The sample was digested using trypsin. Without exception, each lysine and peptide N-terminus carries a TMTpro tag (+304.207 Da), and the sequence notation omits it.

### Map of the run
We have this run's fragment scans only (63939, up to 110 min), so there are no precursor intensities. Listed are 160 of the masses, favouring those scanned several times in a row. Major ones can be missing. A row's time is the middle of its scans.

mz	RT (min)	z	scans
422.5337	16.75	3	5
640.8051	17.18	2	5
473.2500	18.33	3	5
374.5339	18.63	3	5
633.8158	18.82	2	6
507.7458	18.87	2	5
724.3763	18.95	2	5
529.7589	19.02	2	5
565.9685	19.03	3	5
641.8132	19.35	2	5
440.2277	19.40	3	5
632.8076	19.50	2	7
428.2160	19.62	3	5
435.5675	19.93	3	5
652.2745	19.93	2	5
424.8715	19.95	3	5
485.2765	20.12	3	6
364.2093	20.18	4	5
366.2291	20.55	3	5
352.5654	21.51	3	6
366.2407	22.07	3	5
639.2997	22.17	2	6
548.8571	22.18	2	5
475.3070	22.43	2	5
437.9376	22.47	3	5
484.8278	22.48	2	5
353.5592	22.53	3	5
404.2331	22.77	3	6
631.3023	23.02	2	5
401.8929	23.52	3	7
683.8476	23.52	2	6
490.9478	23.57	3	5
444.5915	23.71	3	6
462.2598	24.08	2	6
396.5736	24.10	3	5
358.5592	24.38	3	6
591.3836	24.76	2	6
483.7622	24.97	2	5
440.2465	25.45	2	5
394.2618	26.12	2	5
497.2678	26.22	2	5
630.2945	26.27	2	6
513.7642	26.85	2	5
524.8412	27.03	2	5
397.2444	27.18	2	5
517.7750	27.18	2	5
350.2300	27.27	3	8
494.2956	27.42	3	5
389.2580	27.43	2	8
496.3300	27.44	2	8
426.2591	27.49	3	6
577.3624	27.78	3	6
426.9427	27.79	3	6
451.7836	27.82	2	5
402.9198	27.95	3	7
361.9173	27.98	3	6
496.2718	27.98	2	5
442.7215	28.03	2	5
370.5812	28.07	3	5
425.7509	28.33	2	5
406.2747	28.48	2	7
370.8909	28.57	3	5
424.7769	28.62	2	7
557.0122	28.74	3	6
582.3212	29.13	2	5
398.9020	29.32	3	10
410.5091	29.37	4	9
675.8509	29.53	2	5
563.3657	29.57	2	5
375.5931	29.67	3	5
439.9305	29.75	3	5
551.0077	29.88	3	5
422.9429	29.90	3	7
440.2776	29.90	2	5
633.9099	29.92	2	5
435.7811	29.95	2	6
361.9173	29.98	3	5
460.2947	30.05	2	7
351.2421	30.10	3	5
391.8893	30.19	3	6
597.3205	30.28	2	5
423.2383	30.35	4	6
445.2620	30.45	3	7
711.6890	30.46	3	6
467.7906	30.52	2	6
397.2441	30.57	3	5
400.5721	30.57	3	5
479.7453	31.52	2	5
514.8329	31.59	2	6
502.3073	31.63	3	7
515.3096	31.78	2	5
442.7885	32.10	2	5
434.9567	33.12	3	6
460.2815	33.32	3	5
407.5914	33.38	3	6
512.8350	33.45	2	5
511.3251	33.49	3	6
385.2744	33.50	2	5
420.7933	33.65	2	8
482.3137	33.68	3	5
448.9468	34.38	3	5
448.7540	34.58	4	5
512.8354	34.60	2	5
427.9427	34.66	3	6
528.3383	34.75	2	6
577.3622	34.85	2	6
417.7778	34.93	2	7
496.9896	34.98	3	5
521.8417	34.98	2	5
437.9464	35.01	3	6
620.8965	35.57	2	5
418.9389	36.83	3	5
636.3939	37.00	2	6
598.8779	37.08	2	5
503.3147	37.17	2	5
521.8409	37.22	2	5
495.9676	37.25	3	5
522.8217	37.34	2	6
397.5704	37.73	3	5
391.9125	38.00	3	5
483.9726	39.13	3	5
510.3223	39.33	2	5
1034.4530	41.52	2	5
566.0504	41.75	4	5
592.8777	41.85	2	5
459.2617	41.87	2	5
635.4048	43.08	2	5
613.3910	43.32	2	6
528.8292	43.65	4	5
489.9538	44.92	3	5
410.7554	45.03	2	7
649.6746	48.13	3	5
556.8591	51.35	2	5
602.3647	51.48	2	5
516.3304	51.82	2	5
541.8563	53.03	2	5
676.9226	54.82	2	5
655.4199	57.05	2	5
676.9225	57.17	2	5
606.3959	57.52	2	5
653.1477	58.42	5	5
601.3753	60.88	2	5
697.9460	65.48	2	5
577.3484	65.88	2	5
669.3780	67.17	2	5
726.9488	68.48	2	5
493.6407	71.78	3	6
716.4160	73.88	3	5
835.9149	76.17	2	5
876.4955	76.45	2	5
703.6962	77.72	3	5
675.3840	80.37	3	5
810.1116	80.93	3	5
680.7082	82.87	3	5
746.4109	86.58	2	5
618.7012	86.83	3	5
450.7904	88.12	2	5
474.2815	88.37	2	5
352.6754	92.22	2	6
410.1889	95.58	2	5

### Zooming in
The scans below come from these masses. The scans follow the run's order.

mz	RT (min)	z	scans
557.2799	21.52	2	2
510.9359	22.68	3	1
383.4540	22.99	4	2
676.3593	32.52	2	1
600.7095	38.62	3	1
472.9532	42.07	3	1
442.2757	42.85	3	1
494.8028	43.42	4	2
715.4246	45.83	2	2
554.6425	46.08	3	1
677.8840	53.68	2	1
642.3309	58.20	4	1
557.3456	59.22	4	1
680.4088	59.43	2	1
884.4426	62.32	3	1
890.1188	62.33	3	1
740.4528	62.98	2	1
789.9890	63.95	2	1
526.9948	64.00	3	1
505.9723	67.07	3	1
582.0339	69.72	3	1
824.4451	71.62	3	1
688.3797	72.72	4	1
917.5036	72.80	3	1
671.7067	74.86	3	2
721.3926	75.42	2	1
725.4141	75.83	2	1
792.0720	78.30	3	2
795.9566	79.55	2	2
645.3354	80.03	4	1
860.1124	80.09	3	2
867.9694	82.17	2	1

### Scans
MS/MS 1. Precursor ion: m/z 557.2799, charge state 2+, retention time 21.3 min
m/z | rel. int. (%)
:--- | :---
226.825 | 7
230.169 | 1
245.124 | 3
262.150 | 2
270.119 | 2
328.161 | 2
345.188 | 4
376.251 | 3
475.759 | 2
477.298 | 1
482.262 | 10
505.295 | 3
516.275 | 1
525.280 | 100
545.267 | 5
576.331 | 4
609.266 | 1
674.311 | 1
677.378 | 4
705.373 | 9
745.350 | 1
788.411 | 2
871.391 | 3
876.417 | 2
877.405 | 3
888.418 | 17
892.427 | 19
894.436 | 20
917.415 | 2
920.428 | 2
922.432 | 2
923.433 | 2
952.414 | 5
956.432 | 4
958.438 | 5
Marked peaks: y2+ +SR (262.150), y5+ +AEM[+15.9949] (609.266), b1+ +A (376.251), b2+ +E (505.295), b3+ +A (576.331), b4+ +E (705.373), y2-NH3+ (245.124), y3-CH4SO+ (345.188), y5-CH4SO+ (545.267), y6-CH4SO+ (674.311), b5-CH4SO+ (788.411), a2+ (477.298), a4+ (677.378), precursor-CH4SO++ (525.280)
Peptide matches:
  AEAEM[+15.9949]SR (highly likely, 90%)

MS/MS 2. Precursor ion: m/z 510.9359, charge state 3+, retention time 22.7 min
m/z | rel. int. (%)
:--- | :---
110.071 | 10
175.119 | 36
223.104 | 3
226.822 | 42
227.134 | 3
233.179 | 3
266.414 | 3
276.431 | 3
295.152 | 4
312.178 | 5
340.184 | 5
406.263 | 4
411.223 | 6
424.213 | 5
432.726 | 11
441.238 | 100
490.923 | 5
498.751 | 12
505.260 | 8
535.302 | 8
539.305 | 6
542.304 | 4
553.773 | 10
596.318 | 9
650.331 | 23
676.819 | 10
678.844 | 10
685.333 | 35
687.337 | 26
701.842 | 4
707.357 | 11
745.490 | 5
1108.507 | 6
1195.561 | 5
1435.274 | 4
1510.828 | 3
Marked peaks: y1+ +R (175.119), y2+ +H (312.178), y4+ +NL (539.305), y7++ +GRE (441.238), y8++ +D (498.751), b1+ +T (406.263), b2+ +E (535.302), b3+ +D (650.331), b4+ +G (707.357), b7++ +REN (553.773), b9++ +LH (678.844), y2-NH3+ (295.152), y7-NH3++ (432.726), y9-NH3+ (1108.507), precursor-NH3+++ (505.260), immonium H (110.071)
Peptide matches:
  TEDGRENLHR (almost certain, 99%)

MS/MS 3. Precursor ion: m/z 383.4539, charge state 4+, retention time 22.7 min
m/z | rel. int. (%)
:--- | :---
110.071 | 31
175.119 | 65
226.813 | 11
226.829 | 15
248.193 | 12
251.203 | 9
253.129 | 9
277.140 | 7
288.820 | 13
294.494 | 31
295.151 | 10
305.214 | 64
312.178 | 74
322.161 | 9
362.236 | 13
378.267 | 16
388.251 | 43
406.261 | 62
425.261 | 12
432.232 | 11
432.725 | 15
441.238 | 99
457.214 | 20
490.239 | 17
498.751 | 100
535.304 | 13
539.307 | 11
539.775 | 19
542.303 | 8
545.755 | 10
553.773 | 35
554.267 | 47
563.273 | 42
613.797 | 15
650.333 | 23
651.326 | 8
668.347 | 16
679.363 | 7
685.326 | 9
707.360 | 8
The same neutral mass as scan 2, in a different charge state and at about the same time. Recurring here: scan 2's b2+, b3+, b7++, y1+, y2+, y4+, y7++ and y8++.
Marked peaks: y1+ +R (175.119), y2+ +H (312.178), y3+ +L (425.261), y4+ +N (539.307), y5+ +E (668.347), y7++ +GR (441.238), y7+++ (294.494), y8++ +D (498.751), y9++ +E (563.273), b1+ +T (406.261), b2+ +E (535.304), b3+ +D (650.333), b5++ +GR (432.232), b7++ +EN (553.773), y2-NH3+ (295.151), y5-NH3+ (651.326), y7-NH3++ (432.725), y8-NH3++ (490.239), y9-H2O++ (554.267), a1+ (378.267), internal GREN (457.214), immonium H (110.071), tag ion (305.214)
Peptide matches:
  TEDGRENLHR (almost certain, 99%)

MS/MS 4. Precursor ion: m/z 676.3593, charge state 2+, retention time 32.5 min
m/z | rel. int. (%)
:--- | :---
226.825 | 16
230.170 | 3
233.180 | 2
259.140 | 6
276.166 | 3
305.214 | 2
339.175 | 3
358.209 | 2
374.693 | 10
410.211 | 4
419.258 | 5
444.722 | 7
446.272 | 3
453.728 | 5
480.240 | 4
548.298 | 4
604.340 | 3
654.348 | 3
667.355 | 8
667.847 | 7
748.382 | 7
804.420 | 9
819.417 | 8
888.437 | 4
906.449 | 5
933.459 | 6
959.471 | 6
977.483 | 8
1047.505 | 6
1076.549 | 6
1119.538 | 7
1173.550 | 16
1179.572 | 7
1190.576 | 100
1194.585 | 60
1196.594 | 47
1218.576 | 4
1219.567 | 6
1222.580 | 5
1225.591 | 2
Marked peaks: y2+ +TR (276.166), y4+ +AV (446.272), y6+ +AS (604.340), y8+ +EA (804.420), y9+ +E (933.459), b1+ +N (419.258), b2+ +E (548.298), b4+ +EA (748.382), b5+ +A (819.417), b6+ +S (906.449), b7+ +A (977.483), b8+ +V (1076.549), y2-NH3+ (259.140), y3-NH3+ (358.209), b6-H2O+ (888.437), b7-H2O+ (959.471), precursor-H2O++ (667.355), precursor-NH3++ (667.847), tag ion (305.214)
Peptide matches:
  NEEAASAVTR (almost certain, 99%)

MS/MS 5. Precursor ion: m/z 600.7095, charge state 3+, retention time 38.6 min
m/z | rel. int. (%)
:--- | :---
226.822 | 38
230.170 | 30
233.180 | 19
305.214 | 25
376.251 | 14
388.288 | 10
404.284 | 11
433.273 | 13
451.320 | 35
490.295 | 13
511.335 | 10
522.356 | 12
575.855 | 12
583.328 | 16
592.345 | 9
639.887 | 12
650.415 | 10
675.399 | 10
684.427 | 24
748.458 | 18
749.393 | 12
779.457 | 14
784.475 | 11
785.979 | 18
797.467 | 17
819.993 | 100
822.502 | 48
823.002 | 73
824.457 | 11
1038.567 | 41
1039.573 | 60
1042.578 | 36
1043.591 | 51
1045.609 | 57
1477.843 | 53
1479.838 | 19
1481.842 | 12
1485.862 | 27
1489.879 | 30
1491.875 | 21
Marked peaks: y1+ +K (451.320), y2+ +A (522.356), y3+ +Q (650.415), y4+ +E (779.457), y7++ +GKV (684.427), b1+ +Q (433.273), b2+ +G (490.295), b4++ +KV (511.335), b5++ +E (575.855), b6++ +Q (639.887), b7++ +A (675.399), tag ion (305.214)
Peptide matches:
  QGKVEQAK (almost certain, 99%)

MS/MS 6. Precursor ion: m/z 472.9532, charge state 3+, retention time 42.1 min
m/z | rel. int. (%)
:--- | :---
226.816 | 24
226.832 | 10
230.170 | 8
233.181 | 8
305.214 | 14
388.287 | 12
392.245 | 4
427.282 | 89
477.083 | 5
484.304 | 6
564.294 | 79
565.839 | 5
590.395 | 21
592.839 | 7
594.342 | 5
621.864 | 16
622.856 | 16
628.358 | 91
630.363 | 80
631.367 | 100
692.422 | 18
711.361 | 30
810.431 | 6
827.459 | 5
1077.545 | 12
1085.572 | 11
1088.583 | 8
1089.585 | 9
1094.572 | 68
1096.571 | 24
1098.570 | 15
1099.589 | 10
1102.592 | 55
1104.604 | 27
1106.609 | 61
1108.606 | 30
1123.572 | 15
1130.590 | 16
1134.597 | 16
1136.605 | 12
Marked peaks: y4++ (427.282), b1+ +S (392.245), b3+ +GD (564.294), b4+ +F (711.361), b5+ +V (810.431), b6++ +K (621.864), y2-NH3+ (590.395), tag ion (305.214)
Peptide matches:
  SGDFVKR (highly likely, 95%)

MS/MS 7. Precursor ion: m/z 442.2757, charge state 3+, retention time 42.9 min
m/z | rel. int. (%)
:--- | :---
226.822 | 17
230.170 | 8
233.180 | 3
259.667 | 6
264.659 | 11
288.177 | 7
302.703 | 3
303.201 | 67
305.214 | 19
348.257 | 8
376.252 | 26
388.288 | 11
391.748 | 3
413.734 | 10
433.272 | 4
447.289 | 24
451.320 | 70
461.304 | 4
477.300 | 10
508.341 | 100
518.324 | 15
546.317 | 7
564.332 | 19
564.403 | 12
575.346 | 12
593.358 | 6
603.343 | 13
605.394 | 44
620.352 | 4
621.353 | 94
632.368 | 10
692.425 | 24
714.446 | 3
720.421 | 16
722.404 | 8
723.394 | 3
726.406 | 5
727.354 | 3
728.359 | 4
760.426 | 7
Marked peaks: y1+ +K (451.320), y2+ +G (508.341), y3+ +P (605.394), y3++ (303.201), b1+ +A (376.252), b2+ +T (477.300), b3+ +S (564.332), b4+ +G (621.353), b5+ +V (720.421), b3-H2O+ (546.317), b4-H2O+ (603.343), a1+ (348.257), a4+ (593.358), a5+ (692.425), tag ion (305.214)
Peptide matches:
  ATSGVPGK (almost certain, 99%)

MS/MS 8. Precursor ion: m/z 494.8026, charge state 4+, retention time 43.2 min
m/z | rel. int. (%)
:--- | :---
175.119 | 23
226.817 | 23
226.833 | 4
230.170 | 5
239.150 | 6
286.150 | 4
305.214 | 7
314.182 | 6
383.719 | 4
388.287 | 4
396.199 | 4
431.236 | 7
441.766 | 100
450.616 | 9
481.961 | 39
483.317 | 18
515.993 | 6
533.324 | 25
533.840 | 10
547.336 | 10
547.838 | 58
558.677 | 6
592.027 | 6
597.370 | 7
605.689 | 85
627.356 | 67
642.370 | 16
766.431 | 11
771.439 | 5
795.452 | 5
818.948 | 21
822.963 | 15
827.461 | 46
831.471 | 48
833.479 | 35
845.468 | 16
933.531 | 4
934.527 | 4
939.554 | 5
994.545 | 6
Marked peaks: y1+ +R (175.119), y3+ +QQ (431.236), y5+ +PV (627.356), y5++ (314.182), y7++ +VR (441.766), y9+++ +KE (481.961), b2+ +ID (533.324), b3++ +K (483.317), b4++ +E (547.838), b5++ +V (597.370), b6+++ +R (450.616), b8+++ +PV (515.993), b9+++ +Q (558.677), y2-NH3+ (286.150), y6-NH3+ (766.431), y6-NH3++ (383.719), y8-NH3+ (994.545), y10-NH3++ (771.439), tag ion (305.214)
Peptide matches:
  IDKEVRPVQQR (almost certain, 99%)

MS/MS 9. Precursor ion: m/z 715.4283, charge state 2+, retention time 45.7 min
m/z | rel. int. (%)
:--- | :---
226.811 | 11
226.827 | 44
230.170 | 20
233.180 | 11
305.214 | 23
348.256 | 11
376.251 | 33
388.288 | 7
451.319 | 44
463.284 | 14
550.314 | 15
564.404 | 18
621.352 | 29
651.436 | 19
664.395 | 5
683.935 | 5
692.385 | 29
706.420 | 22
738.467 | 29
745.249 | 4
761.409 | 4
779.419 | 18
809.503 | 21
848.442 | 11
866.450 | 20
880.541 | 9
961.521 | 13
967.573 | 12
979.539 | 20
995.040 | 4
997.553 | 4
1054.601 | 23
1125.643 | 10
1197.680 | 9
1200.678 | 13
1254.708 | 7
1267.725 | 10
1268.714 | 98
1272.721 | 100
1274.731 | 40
Marked peaks: y1+ +K (451.319), y2+ +L (564.404), y3+ +S (651.436), y4+ +S (738.467), y5+ +A (809.503), y6+ +A (880.541), y7+ +S (967.573), y8+ +S (1054.601), b1+ +A (376.251), b2+ +S (463.284), b3+ +S (550.314), b4+ +A (621.352), b5+ +A (692.385), b6+ +S (779.419), b7+ +S (866.450), b8+ +L (979.539), b6-H2O+ (761.409), b7-H2O+ (848.442), b8-H2O+ (961.521), a1+ (348.256), a5+ (664.395), precursor-H2O++ (706.420), tag ion (305.214)
Peptide matches:
  ASSAASSLK (almost certain, 99%)

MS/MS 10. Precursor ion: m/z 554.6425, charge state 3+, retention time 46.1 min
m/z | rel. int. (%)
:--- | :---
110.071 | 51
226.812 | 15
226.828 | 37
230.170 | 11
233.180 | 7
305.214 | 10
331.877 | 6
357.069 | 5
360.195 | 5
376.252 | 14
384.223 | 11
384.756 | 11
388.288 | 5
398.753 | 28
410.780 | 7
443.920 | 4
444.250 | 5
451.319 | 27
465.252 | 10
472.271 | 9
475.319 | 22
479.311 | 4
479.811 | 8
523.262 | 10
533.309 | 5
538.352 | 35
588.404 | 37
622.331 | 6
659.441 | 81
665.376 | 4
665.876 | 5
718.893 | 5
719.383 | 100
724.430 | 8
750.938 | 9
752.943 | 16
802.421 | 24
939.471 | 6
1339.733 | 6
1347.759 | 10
Marked peaks: y3+ +QGR (360.195), y4+ +Y (523.262), y5+ +V (622.331), y6+ +P (719.383), b1+ +A (376.252), b2+ +V (475.319), b3+ +L (588.404), b4+ +A (659.441), b5++ +H (398.753), b6++ +M[+15.9949] (472.271), y7-CH4SO+ (802.421), precursor-CH4SO+++ (533.309), immonium H (110.071), tag ion (305.214)
Peptide matches:
  AVLAHM[+15.9949]PVYQGR (almost certain, 99%)

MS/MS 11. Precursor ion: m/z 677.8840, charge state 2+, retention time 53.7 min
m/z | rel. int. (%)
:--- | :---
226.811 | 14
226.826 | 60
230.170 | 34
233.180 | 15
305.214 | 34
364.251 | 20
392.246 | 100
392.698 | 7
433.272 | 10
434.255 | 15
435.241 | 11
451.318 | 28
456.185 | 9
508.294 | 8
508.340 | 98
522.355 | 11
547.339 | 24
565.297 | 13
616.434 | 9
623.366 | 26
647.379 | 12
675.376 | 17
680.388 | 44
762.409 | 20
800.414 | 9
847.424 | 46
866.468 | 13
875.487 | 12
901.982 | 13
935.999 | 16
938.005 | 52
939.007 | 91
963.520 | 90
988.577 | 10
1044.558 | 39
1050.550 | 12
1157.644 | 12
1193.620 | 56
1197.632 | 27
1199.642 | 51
Marked peaks: y1+ +K (451.318), y2+ +G (508.340), y3+ +N[+0.9840] (623.366), y4+ +G (680.388), y5+ +W (866.468), y6+ +P (963.520), b1+ +S (392.246), b3+ +PW (675.376), b5+ +GN[+0.9840] (847.424), a1+ (364.251), a3+ (647.379), internal PWGN[+0.9840] (456.185), tag ion (305.214)
Peptide matches:
  SPWGN[+0.9840]GK (almost certain, 99%)

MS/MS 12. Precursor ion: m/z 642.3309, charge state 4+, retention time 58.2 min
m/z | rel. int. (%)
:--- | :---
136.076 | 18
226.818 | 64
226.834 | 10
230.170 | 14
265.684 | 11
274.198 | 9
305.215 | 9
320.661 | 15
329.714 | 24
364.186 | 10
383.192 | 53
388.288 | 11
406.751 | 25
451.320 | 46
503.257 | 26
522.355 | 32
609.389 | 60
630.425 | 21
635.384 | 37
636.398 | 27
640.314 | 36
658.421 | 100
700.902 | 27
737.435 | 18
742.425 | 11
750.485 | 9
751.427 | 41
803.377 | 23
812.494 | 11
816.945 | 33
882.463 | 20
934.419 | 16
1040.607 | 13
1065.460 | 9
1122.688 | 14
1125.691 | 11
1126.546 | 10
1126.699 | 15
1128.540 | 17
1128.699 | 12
Marked peaks: y4+ (503.257), y5+ +H (640.314), y5++ (320.661), y6+ +Y (803.377), y7+ +M (934.419), y8+ +M (1065.460), b10++ (635.384), b11++ +M (700.902), b12++ +T (751.427), b13++ +M (816.945), b14++ +M (882.463), b12-H2O++ (742.425), immonium Y (136.076), tag ion (305.215)
Peptide matches:
  AVVSQRVPAGMTMMYHAQER (highly likely, 90%)

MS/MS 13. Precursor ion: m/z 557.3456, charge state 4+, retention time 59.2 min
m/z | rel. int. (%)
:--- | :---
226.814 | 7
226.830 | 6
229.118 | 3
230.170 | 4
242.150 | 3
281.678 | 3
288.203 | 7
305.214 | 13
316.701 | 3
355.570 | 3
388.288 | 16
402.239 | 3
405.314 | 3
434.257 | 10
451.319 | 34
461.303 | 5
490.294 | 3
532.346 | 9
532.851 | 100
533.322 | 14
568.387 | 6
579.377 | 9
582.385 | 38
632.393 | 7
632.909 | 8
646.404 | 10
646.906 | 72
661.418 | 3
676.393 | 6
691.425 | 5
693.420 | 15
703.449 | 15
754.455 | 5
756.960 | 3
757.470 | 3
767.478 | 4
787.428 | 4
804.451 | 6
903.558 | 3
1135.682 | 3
Marked peaks: y1+ +K (451.319), y2+ +Q (579.377), y3+ +N (693.420), b1+ +E (434.257), b2+ +V (533.322), b3+ +V (632.393), b4++ +K (532.851), b5++ +V (582.385), b6++ +E (646.906), b7++ +L (703.449), b8++ +Q (767.478), y2-NH3++ (281.678), y3-NH3+ (676.393), y4-NH3+ (804.451), internal VE (229.118), internal LQ (242.150), internal KVE (661.418), tag ion (305.214)
Peptide matches:
  EVVKVELQNQK (almost certain, 99%)

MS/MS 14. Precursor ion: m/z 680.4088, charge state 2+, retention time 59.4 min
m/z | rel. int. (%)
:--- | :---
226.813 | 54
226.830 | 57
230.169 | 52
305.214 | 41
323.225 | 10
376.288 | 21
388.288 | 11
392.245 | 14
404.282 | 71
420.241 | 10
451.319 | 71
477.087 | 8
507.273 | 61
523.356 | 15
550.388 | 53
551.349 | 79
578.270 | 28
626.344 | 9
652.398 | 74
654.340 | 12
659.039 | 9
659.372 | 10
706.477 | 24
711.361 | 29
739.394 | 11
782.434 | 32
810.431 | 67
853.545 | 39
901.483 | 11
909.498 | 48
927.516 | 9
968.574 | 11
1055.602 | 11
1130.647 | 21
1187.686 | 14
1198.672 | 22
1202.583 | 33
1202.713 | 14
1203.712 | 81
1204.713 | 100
Marked peaks: y1+ +K (451.319), y2+ +V (550.388), y4+ +GV (706.477), y5+ +F (853.545), y6+ +D (968.574), b1+ +S (392.245), b2+ +D (507.273), b3+ +F (654.340), b4+ +G (711.361), b5+ +V (810.431), b6+ +V (909.498), a3+ (626.344), a5+ (782.434), tag ion (305.214)
Peptide matches:
  SDFGVVK (almost certain, 99%)

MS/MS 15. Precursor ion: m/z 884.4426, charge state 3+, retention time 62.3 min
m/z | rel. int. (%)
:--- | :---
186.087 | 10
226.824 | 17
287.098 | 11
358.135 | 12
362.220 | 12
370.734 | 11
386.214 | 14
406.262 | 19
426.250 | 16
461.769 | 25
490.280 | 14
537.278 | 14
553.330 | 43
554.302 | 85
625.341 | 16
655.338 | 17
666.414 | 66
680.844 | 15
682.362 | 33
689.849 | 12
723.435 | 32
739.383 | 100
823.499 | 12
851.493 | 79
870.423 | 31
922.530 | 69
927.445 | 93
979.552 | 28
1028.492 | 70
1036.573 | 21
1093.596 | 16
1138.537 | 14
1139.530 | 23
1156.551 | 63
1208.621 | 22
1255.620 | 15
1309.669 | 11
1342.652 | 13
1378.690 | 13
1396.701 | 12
Marked peaks: y4+ (386.214), y6+ +PA (554.302), y7+ +A (625.341), y8+ +G (682.362), y9+ +G (739.383), y10+ +M (870.423), y11+ +G (927.445), y12+ +T (1028.492), y13+ +Q (1156.551), y14+ +V (1255.620), y15+ +S (1342.652), b1+ +T (406.262), b2+ +F (553.330), b3+ +L (666.414), b4+ +G (723.435), b5+ +Q (851.493), b6+ +A (922.530), b7+ +G (979.552), b8+ +G (1036.573), b9+ +G (1093.596), b10+ +D (1208.621), b11+ +T (1309.669), b12+ +S (1396.701), y6-NH3+ (537.278), y13-H2O+ (1138.537), y13-NH3+ (1139.530), b12-H2O+ (1378.690), a5+ (823.499), internal GQ (186.087), internal GGGD (287.098)
Peptide matches:
  TFLGQAGGGDTSVQTGMGGAPAGGPR (almost certain, 99%)

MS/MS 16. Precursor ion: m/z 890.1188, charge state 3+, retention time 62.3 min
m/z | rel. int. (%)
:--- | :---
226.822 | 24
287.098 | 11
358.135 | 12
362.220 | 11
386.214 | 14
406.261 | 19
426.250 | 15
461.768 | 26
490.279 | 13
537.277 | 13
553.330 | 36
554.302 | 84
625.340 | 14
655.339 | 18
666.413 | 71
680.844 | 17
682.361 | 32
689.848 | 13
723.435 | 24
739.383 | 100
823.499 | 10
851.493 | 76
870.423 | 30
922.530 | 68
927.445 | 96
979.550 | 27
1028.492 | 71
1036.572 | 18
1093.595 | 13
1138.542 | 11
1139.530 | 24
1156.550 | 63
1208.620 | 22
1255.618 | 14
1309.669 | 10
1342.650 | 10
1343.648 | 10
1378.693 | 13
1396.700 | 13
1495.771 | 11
Marked peaks: y4+ (386.214), y6+ +PA (554.302), y7+ +A (625.340), y8+ +G (682.361), y9+ +G (739.383), b1+ +T (406.261), b2+ +F (553.330), b3+ +L (666.413), b4+ +G (723.435), b5+ +Q (851.493), b6+ +A (922.530), b7+ +G (979.550), b8+ +G (1036.572), b9+ +G (1093.595), b10+ +D (1208.620), b11+ +T (1309.669), b12+ +S (1396.700), b13+ +V (1495.771), y6-NH3+ (537.277), b12-H2O+ (1378.693), a5+ (823.499), internal GGGD (287.098)
Peptide matches:
  TFLGQAGGGDTSVQTGM[+15.9949]GGAPAGGPR via the M+1 peak (highly likely, 90%)

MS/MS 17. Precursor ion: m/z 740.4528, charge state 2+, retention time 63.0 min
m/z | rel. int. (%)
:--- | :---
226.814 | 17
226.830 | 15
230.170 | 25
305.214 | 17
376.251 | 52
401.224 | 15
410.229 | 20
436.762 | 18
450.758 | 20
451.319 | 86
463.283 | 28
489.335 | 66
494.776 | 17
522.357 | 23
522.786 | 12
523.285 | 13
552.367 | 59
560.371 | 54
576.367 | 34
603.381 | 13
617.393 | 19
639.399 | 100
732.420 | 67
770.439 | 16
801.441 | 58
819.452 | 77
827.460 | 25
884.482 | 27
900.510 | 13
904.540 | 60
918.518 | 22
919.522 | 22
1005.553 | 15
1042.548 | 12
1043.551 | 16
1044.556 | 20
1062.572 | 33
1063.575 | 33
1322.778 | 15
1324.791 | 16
Marked peaks: y1+ +K (451.319), y2+ +A (522.357), y6+ (904.540), b1+ +A (376.251), b2+ +S (463.283), b3+ +I (576.367), tag ion (305.214)
Peptide matches:
  ASIPGIDAK (about even, 60%)

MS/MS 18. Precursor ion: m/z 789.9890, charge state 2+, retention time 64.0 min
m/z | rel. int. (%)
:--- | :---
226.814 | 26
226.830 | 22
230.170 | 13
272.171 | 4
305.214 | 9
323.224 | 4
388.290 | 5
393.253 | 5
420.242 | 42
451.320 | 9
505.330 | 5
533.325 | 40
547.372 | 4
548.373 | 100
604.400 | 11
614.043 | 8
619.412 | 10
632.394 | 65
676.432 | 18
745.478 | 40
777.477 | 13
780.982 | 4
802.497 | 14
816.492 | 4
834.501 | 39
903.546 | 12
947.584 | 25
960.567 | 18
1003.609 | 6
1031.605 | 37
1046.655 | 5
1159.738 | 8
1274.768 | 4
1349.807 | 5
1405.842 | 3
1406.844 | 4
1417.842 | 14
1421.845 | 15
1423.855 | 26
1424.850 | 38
Marked peaks: y1+ +K (451.320), y2+ +P (548.373), y3+ +A (619.412), y4+ +G (676.432), y5+ +T (777.477), y6+ +G (834.501), y7+ +I (947.584), y8+ +V (1046.655), y9+ +L (1159.738), b1+ +D (420.242), b2+ +L (533.325), b3+ +V (632.394), b4+ +I (745.478), b5+ +G (802.497), b6+ +T (903.546), b7+ +G (960.567), b8+ +A (1031.605), y6-H2O+ (816.492), a2+ (505.330), a3+ (604.400), a8+ (1003.609), precursor-H2O++ (780.982), tag ion (305.214)
Peptide matches:
  DLVIGTGAPK (almost certain, 99%)

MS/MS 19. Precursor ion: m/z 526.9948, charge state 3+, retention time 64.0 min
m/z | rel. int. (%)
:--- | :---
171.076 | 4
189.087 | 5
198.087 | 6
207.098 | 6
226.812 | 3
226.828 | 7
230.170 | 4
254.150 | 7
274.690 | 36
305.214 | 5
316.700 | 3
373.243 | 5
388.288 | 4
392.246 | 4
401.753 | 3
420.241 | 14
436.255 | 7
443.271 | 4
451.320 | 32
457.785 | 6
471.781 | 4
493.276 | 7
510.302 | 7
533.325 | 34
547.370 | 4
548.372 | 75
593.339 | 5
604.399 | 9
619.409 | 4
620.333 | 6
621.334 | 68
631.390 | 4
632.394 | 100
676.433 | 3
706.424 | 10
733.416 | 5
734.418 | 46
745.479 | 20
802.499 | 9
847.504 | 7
The same neutral mass as scan 18, in a different charge state and at about the same time. Shared peaks include scan 18's b2+, b3+, b4+, b5+, y1+, y2+, y3+ and y4+.
Marked peaks: y1+ +K (451.320), y2+ +P (548.372), y2++ (274.690), y3+ +A (619.409), y4+ +G (676.433), b1+ +D (420.241), b2+ +L (533.325), b3+ +V (632.394), b4+ +I (745.479), b5+ +G (802.499), a1+ (392.246), a3+ (604.399), tag ion (305.214)
Peptide matches:
  DLVIGTGAPK (almost certain, 99%)

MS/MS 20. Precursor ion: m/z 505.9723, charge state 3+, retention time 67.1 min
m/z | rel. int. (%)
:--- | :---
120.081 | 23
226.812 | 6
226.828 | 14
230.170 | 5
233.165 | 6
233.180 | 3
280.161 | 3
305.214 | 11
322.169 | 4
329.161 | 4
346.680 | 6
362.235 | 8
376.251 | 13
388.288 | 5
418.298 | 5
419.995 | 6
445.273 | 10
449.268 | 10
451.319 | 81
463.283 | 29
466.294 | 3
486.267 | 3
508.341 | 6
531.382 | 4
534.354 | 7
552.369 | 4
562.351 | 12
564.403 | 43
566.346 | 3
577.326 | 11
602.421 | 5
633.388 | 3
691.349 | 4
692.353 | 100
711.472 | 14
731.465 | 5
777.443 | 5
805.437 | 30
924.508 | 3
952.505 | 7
Marked peaks: y1+ +K (451.319), y2+ +I (564.403), y3+ +F (711.472), b1+ +G (362.235), b2+ +S (449.268), b3+ +Q (577.326), b4+ +D (692.353), b5+ +L (805.437), b6+ +F (952.505), a5+ (777.443), a6+ (924.508), immonium F (120.081), tag ion (305.214)
Peptide matches:
  GSQDLFIK (almost certain, 99%)

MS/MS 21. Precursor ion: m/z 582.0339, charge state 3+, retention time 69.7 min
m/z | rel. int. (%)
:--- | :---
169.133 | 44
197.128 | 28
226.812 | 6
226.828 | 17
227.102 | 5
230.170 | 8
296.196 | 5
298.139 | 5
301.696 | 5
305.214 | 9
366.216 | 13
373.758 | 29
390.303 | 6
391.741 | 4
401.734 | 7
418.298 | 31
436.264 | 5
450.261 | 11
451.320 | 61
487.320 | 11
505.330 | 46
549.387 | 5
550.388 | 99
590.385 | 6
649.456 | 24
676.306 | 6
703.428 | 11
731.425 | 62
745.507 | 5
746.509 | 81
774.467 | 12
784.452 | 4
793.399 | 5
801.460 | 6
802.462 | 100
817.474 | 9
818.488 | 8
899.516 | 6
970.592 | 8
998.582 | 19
Marked peaks: y1+ +K (451.320), y2+ +V (550.388), y3+ +V (649.456), y4+ +P (746.509), y4++ (373.758), b1+ +I (418.298), b2+ +S (505.330), b4+ +PE (731.425), b5+ +A (802.462), b6+ +P (899.516), b7+ +V (998.582), b2-H2O+ (487.320), b5-H2O+ (784.452), a1+ (390.303), a4+ (703.428), a5+ (774.467), a7+ (970.592), internal PV-CO (169.133), internal PV (197.128), internal PE (227.102), internal VPV (296.196), internal PEA (298.139), tag ion (305.214)
Peptide matches:
  ISPEAPVPVVK (almost certain, 99%)

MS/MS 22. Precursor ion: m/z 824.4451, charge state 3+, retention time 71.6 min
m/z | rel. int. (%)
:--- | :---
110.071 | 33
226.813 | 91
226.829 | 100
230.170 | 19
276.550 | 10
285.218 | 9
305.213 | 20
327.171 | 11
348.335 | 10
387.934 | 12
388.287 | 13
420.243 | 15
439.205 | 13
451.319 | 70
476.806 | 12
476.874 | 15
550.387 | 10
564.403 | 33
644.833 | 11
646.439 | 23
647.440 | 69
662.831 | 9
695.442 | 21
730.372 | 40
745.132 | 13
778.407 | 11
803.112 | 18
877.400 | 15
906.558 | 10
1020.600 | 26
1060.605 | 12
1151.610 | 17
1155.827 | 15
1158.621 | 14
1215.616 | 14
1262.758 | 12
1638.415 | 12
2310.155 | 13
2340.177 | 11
Marked peaks: y1+ +K (451.319), y2+ +L (564.403), y5+ +DQV (906.558), y6+ +N (1020.600), b3+ +YFD (730.372), b4+ +M[+15.9949] (877.400), y3-NH3+ (646.439), b7-CH4SO+ (1151.610), precursor-CH4SO+++ (803.112), immonium H (110.071), tag ion (305.213)
Peptide matches:
  YFDM[+15.9949]PLQHVNDQVLK (almost certain, 99%)

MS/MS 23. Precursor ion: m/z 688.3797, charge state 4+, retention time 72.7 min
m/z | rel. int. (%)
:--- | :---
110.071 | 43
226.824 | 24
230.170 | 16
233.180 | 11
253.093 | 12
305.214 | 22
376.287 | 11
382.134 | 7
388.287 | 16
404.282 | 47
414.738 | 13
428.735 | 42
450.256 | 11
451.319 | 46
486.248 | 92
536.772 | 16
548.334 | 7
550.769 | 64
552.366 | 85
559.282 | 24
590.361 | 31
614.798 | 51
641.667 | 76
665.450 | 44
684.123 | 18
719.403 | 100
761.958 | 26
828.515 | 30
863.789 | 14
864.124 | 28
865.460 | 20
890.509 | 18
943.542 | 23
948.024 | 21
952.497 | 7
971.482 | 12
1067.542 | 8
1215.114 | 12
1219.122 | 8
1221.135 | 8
Marked peaks: y1+ +K (451.319), y2+ +T (552.366), y3+ +L (665.450), y4+ +Y (828.515), y5+ +D (943.542), y7++ +FK (761.958), y9++ +EQ (890.509), y10++ +D (948.024), b1+ +V (404.282), b2+ +W (590.361), b3+ +E (719.403), b4++ +H (428.735), b5+ +D (971.482), b5++ (486.248), b6++ +E (550.769), b7++ +Q (614.798), b10+++ +FKD (641.667), a1+ (376.287), precursor-NH3++++ (684.123), internal HD (253.093), internal EHD (382.134), internal KD (548.334), immonium H (110.071), tag ion (305.214)
Peptide matches:
  VWEHDEQFKDYLTK (almost certain, 99%)

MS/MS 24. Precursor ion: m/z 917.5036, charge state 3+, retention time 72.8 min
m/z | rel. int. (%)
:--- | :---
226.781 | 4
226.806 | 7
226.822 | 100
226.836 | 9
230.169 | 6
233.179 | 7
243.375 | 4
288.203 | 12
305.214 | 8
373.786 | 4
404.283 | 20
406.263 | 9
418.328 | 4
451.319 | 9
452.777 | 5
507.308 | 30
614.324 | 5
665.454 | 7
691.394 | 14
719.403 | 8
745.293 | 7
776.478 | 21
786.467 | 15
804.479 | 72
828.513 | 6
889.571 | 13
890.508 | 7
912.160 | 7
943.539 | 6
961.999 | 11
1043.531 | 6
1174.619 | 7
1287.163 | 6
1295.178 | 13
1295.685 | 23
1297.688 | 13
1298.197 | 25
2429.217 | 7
Same neutral mass as scan 23, in a different charge state and at about the same time. The peaks in common include scan 23's b1+, b3+, y1+, y3+, y4+, y5+ and y9++.
Marked peaks: y1+ +K (451.319), y3+ +LT (665.454), y4+ +Y (828.513), y5+ +D (943.539), y9++ (890.508), b1+ +V (404.283), b3+ +WE (719.403), b10++ (961.999), b11++ +Y (1043.531), tag ion (305.214)
Peptide matches:
  VWEHDEQFKDYLTK (highly likely, 90%)

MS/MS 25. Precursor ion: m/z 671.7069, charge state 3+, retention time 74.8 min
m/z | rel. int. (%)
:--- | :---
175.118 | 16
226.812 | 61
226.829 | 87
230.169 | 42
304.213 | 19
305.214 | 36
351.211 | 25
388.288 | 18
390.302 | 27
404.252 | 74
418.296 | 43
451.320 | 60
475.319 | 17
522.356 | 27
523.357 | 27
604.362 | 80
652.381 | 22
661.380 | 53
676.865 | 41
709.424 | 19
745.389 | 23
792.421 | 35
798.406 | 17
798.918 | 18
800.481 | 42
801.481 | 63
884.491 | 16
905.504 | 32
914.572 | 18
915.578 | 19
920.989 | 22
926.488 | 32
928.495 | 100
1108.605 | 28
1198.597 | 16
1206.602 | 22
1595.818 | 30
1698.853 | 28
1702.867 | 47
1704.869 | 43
Marked peaks: y1+ +R (175.118), y2++ +K (304.213), y4++ +AE (404.252), y6+ +WD (1108.605), y8++ +MI (676.865), y11+ +GAN[+0.9840] (1595.818), y11++ (798.406), b1+ +I (418.296), b2+ +G (475.319), b4+ +AN[+0.9840] (661.380), b5+ +M (792.421), b6+ +I (905.504), b8+ +WD (1206.602), a1+ (390.302), tag ion (305.214)
Peptide matches:
  IGAN[+0.9840]MIWDAEKR (almost certain, 99%)

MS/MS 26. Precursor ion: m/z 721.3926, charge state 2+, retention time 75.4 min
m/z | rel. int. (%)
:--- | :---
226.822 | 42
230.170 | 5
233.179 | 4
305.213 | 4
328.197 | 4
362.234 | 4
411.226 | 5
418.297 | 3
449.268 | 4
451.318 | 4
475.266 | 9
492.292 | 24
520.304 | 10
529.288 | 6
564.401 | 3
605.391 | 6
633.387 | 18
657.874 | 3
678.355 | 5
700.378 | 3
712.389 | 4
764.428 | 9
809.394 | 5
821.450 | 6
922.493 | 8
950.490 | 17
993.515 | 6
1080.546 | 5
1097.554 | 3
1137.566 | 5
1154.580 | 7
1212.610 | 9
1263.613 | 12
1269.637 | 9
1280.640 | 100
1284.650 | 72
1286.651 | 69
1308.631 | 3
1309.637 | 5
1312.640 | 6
Marked peaks: y4+ (492.292), y6+ +GE (678.355), y7+ +M (809.394), y9+ +AI (993.515), y10+ +S (1080.546), b1+ +G (362.234), b2+ +S (449.268), b3+ +A (520.304), b4+ +I (633.387), b5+ +M (764.428), b6+ +G (821.450), b7+ +E (950.490), b8+ +F (1097.554), b9+ +G (1154.580), y3-NH3+ (328.197), y4-NH3+ (475.266), a4+ (605.391), a7+ (922.493), precursor-H2O++ (712.389), tag ion (305.213)
Peptide matches:
  GSAIMGEFGLR (almost certain, 99%)

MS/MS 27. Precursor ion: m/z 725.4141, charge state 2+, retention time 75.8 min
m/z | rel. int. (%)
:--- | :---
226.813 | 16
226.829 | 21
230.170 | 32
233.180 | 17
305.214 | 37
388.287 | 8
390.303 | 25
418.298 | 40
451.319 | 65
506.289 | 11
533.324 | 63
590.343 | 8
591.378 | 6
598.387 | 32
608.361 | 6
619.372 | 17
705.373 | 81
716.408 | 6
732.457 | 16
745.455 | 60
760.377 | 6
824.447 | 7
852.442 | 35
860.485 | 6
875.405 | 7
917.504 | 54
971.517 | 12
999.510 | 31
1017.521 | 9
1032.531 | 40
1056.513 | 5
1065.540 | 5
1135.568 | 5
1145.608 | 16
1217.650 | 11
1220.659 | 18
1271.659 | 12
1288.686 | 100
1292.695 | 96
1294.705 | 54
Marked peaks: y1+ +K (451.319), y2+ +F (598.387), y3+ +F (745.455), y4+ +D (860.485), y5+ +G (917.504), y6+ +D (1032.531), b1+ +I (418.298), b2+ +D (533.324), b3+ +G (590.343), b4+ +D (705.373), b5+ +F (852.442), b6+ +F (999.510), a1+ (390.303), a5+ (824.447), a6+ (971.517), precursor-H2O++ (716.408), tag ion (305.214)
Peptide matches:
  IDGDFFK (almost certain, 99%)

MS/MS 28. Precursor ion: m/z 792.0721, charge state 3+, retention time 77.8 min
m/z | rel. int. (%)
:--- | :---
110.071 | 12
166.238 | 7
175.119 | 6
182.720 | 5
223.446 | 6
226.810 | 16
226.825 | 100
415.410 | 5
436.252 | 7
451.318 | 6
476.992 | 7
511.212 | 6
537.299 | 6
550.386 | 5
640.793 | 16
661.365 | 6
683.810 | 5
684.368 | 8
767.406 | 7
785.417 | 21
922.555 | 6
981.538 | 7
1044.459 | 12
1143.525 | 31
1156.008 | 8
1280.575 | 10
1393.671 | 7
Marked peaks: y1+ +R (175.119), y10+ (1044.459), y11+ +V (1143.525), y12+ +H (1280.575), y12++ (640.793), y13+ +L (1393.671), b1+ +M (436.252), b2+ +T (537.299), b3+ +F (684.368), b4+ +T (785.417), b6+ +PV (981.538), b4-H2O+ (767.406), immonium H (110.071)
Peptide matches:
  MTFTPVLHVN[-17.0265]GDDVESAVR (more likely than not, 65%)

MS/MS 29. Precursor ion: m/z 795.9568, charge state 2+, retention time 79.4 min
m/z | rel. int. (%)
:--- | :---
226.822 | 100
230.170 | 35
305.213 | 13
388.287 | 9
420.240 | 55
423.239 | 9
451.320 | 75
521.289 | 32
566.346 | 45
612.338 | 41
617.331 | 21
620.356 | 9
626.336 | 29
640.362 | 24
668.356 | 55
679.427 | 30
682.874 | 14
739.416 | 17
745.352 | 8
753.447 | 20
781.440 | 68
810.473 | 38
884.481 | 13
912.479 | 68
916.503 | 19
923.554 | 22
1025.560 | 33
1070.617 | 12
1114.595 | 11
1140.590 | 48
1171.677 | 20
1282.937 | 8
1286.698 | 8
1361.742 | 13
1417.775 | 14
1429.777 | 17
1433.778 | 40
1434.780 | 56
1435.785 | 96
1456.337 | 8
Marked peaks: y1+ +K (451.320), y2+ +D (566.346), y3+ +I (679.427), y4+ +M (810.473), y5+ +L (923.554), y6+ +F (1070.617), y7+ +T (1171.677), b1+ +D (420.240), b2+ +T (521.289), b3+ +F (668.356), b4+ +L (781.440), b5+ +M (912.479), b6+ +I (1025.560), b7+ +D (1140.590), a3+ (640.362), a4+ (753.447), a5+ (884.481), tag ion (305.213)
Peptide matches:
  DTFLMIDK (almost certain, 99%)

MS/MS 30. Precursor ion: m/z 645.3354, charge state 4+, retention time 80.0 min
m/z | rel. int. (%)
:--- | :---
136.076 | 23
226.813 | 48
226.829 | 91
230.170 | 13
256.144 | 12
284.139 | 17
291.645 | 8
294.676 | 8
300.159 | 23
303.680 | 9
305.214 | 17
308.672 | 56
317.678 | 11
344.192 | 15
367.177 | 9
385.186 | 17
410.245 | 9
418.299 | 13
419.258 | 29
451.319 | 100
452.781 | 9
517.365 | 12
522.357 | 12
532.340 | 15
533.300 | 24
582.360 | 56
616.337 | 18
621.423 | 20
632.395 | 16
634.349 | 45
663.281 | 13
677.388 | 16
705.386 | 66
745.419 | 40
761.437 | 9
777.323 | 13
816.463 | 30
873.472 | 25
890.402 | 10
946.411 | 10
Marked peaks: y1+ +K (451.319), y2+ +M (582.360), y3+ +Y (745.419), y4+ +A (816.463), b1+ +N (419.258), b2+ +N (533.300), b3+ +T (634.349), b4+ +A (705.386), b6+ +PA (873.472), b3-H2O+ (616.337), a4+ (677.388), internal PW-CO (256.144), internal PW (284.139), internal PWT-H2O (367.177), internal PWT (385.186), internal PWTYD (663.281), internal PWTYDN (777.323), immonium Y (136.076), tag ion (305.214)
Peptide matches:
  NNTAPAPWTYDNIAYMK (almost certain, 99%)

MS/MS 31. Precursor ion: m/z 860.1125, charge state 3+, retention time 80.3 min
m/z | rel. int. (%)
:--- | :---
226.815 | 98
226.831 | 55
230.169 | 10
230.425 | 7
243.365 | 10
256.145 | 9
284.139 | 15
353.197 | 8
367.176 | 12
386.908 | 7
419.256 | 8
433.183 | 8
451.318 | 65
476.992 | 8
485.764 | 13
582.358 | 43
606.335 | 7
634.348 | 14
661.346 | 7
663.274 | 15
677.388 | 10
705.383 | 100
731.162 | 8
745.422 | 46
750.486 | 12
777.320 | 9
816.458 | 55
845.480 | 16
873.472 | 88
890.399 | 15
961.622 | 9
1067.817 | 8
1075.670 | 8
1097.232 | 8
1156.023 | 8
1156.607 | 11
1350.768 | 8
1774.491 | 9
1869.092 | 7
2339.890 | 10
Same neutral mass as scan 30, at another charge and at about the same time. The peaks in common include scan 30's b1+, b3+, b4+, b6+, y1+, y2+, y3+ and y4+.
Marked peaks: y1+ +K (451.318), y2+ +M (582.358), y3+ +Y (745.422), y4+ +A (816.458), y8++ (661.346), b1+ +N (419.256), b3+ +NT (634.348), b4+ +A (705.383), b6+ +PA (873.472), b8+ +PW (1156.607), a4+ (677.388), a6+ (845.480), internal PW-CO (256.145), internal PW (284.139), internal PWTYD (663.274), internal PWTYDN (777.320)
Peptide matches:
  NNTAPAPWTYDNIAYMK (almost certain, 99%)

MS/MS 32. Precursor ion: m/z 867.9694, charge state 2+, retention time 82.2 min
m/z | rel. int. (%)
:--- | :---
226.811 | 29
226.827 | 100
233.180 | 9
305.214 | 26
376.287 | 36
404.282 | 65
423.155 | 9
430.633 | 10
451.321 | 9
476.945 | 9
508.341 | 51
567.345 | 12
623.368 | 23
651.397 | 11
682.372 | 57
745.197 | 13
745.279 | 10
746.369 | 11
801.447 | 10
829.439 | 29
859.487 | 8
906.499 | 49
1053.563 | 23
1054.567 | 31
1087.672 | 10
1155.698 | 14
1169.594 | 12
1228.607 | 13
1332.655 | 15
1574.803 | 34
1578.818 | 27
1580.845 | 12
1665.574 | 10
Marked peaks: y1+ +K (451.321), y2+ +G (508.341), y3+ +D (623.368), y5+ +PW (906.499), y6+ +F (1053.563), b1+ +V (404.282), b2+ +Y (567.345), b3+ +D (682.372), b4+ +F (829.439), a1+ (376.287), a4+ (801.447), tag ion (305.214)
Peptide matches:
  VYDFPWDGK (almost certain, 99%)

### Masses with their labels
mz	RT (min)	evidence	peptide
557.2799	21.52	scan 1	AEAEM[+15.9949]SR
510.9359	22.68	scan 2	TEDGRENLHR
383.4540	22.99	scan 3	TEDGRENLHR
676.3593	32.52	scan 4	NEEAASAVTR
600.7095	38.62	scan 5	QGKVEQAK
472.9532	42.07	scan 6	SGDFVKR
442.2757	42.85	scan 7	ATSGVPGK
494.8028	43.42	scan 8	IDKEVRPVQQR
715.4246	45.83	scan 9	ASSAASSLK
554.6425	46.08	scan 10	AVLAHM[+15.9949]PVYQGR
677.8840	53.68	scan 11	SPWGN[+0.9840]GK
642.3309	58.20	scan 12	AVVSQRVPAGMTMMYHAQER
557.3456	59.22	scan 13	EVVKVELQNQK
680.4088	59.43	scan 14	SDFGVVK
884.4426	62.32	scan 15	TFLGQAGGGDTSVQTGMGGAPAGGPR
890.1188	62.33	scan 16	TFLGQAGGGDTSVQTGM[+15.9949]GGAPAGGPR via the M+1 peak
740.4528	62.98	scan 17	ASIPGIDAK (uncertain)
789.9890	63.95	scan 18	DLVIGTGAPK
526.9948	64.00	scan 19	DLVIGTGAPK
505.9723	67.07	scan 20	GSQDLFIK
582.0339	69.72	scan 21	ISPEAPVPVVK
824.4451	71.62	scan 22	YFDM[+15.9949]PLQHVNDQVLK
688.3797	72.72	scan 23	VWEHDEQFKDYLTK
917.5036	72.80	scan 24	VWEHDEQFKDYLTK
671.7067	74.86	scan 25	IGAN[+0.9840]MIWDAEKR
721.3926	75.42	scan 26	GSAIMGEFGLR
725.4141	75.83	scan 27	IDGDFFK
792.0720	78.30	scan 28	MTFTPVLHVN[-17.0265]GDDVESAVR (uncertain)
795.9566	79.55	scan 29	DTFLMIDK
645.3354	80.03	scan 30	NNTAPAPWTYDNIAYMK
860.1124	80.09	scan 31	NNTAPAPWTYDNIAYMK
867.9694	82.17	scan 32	VYDFPWDGK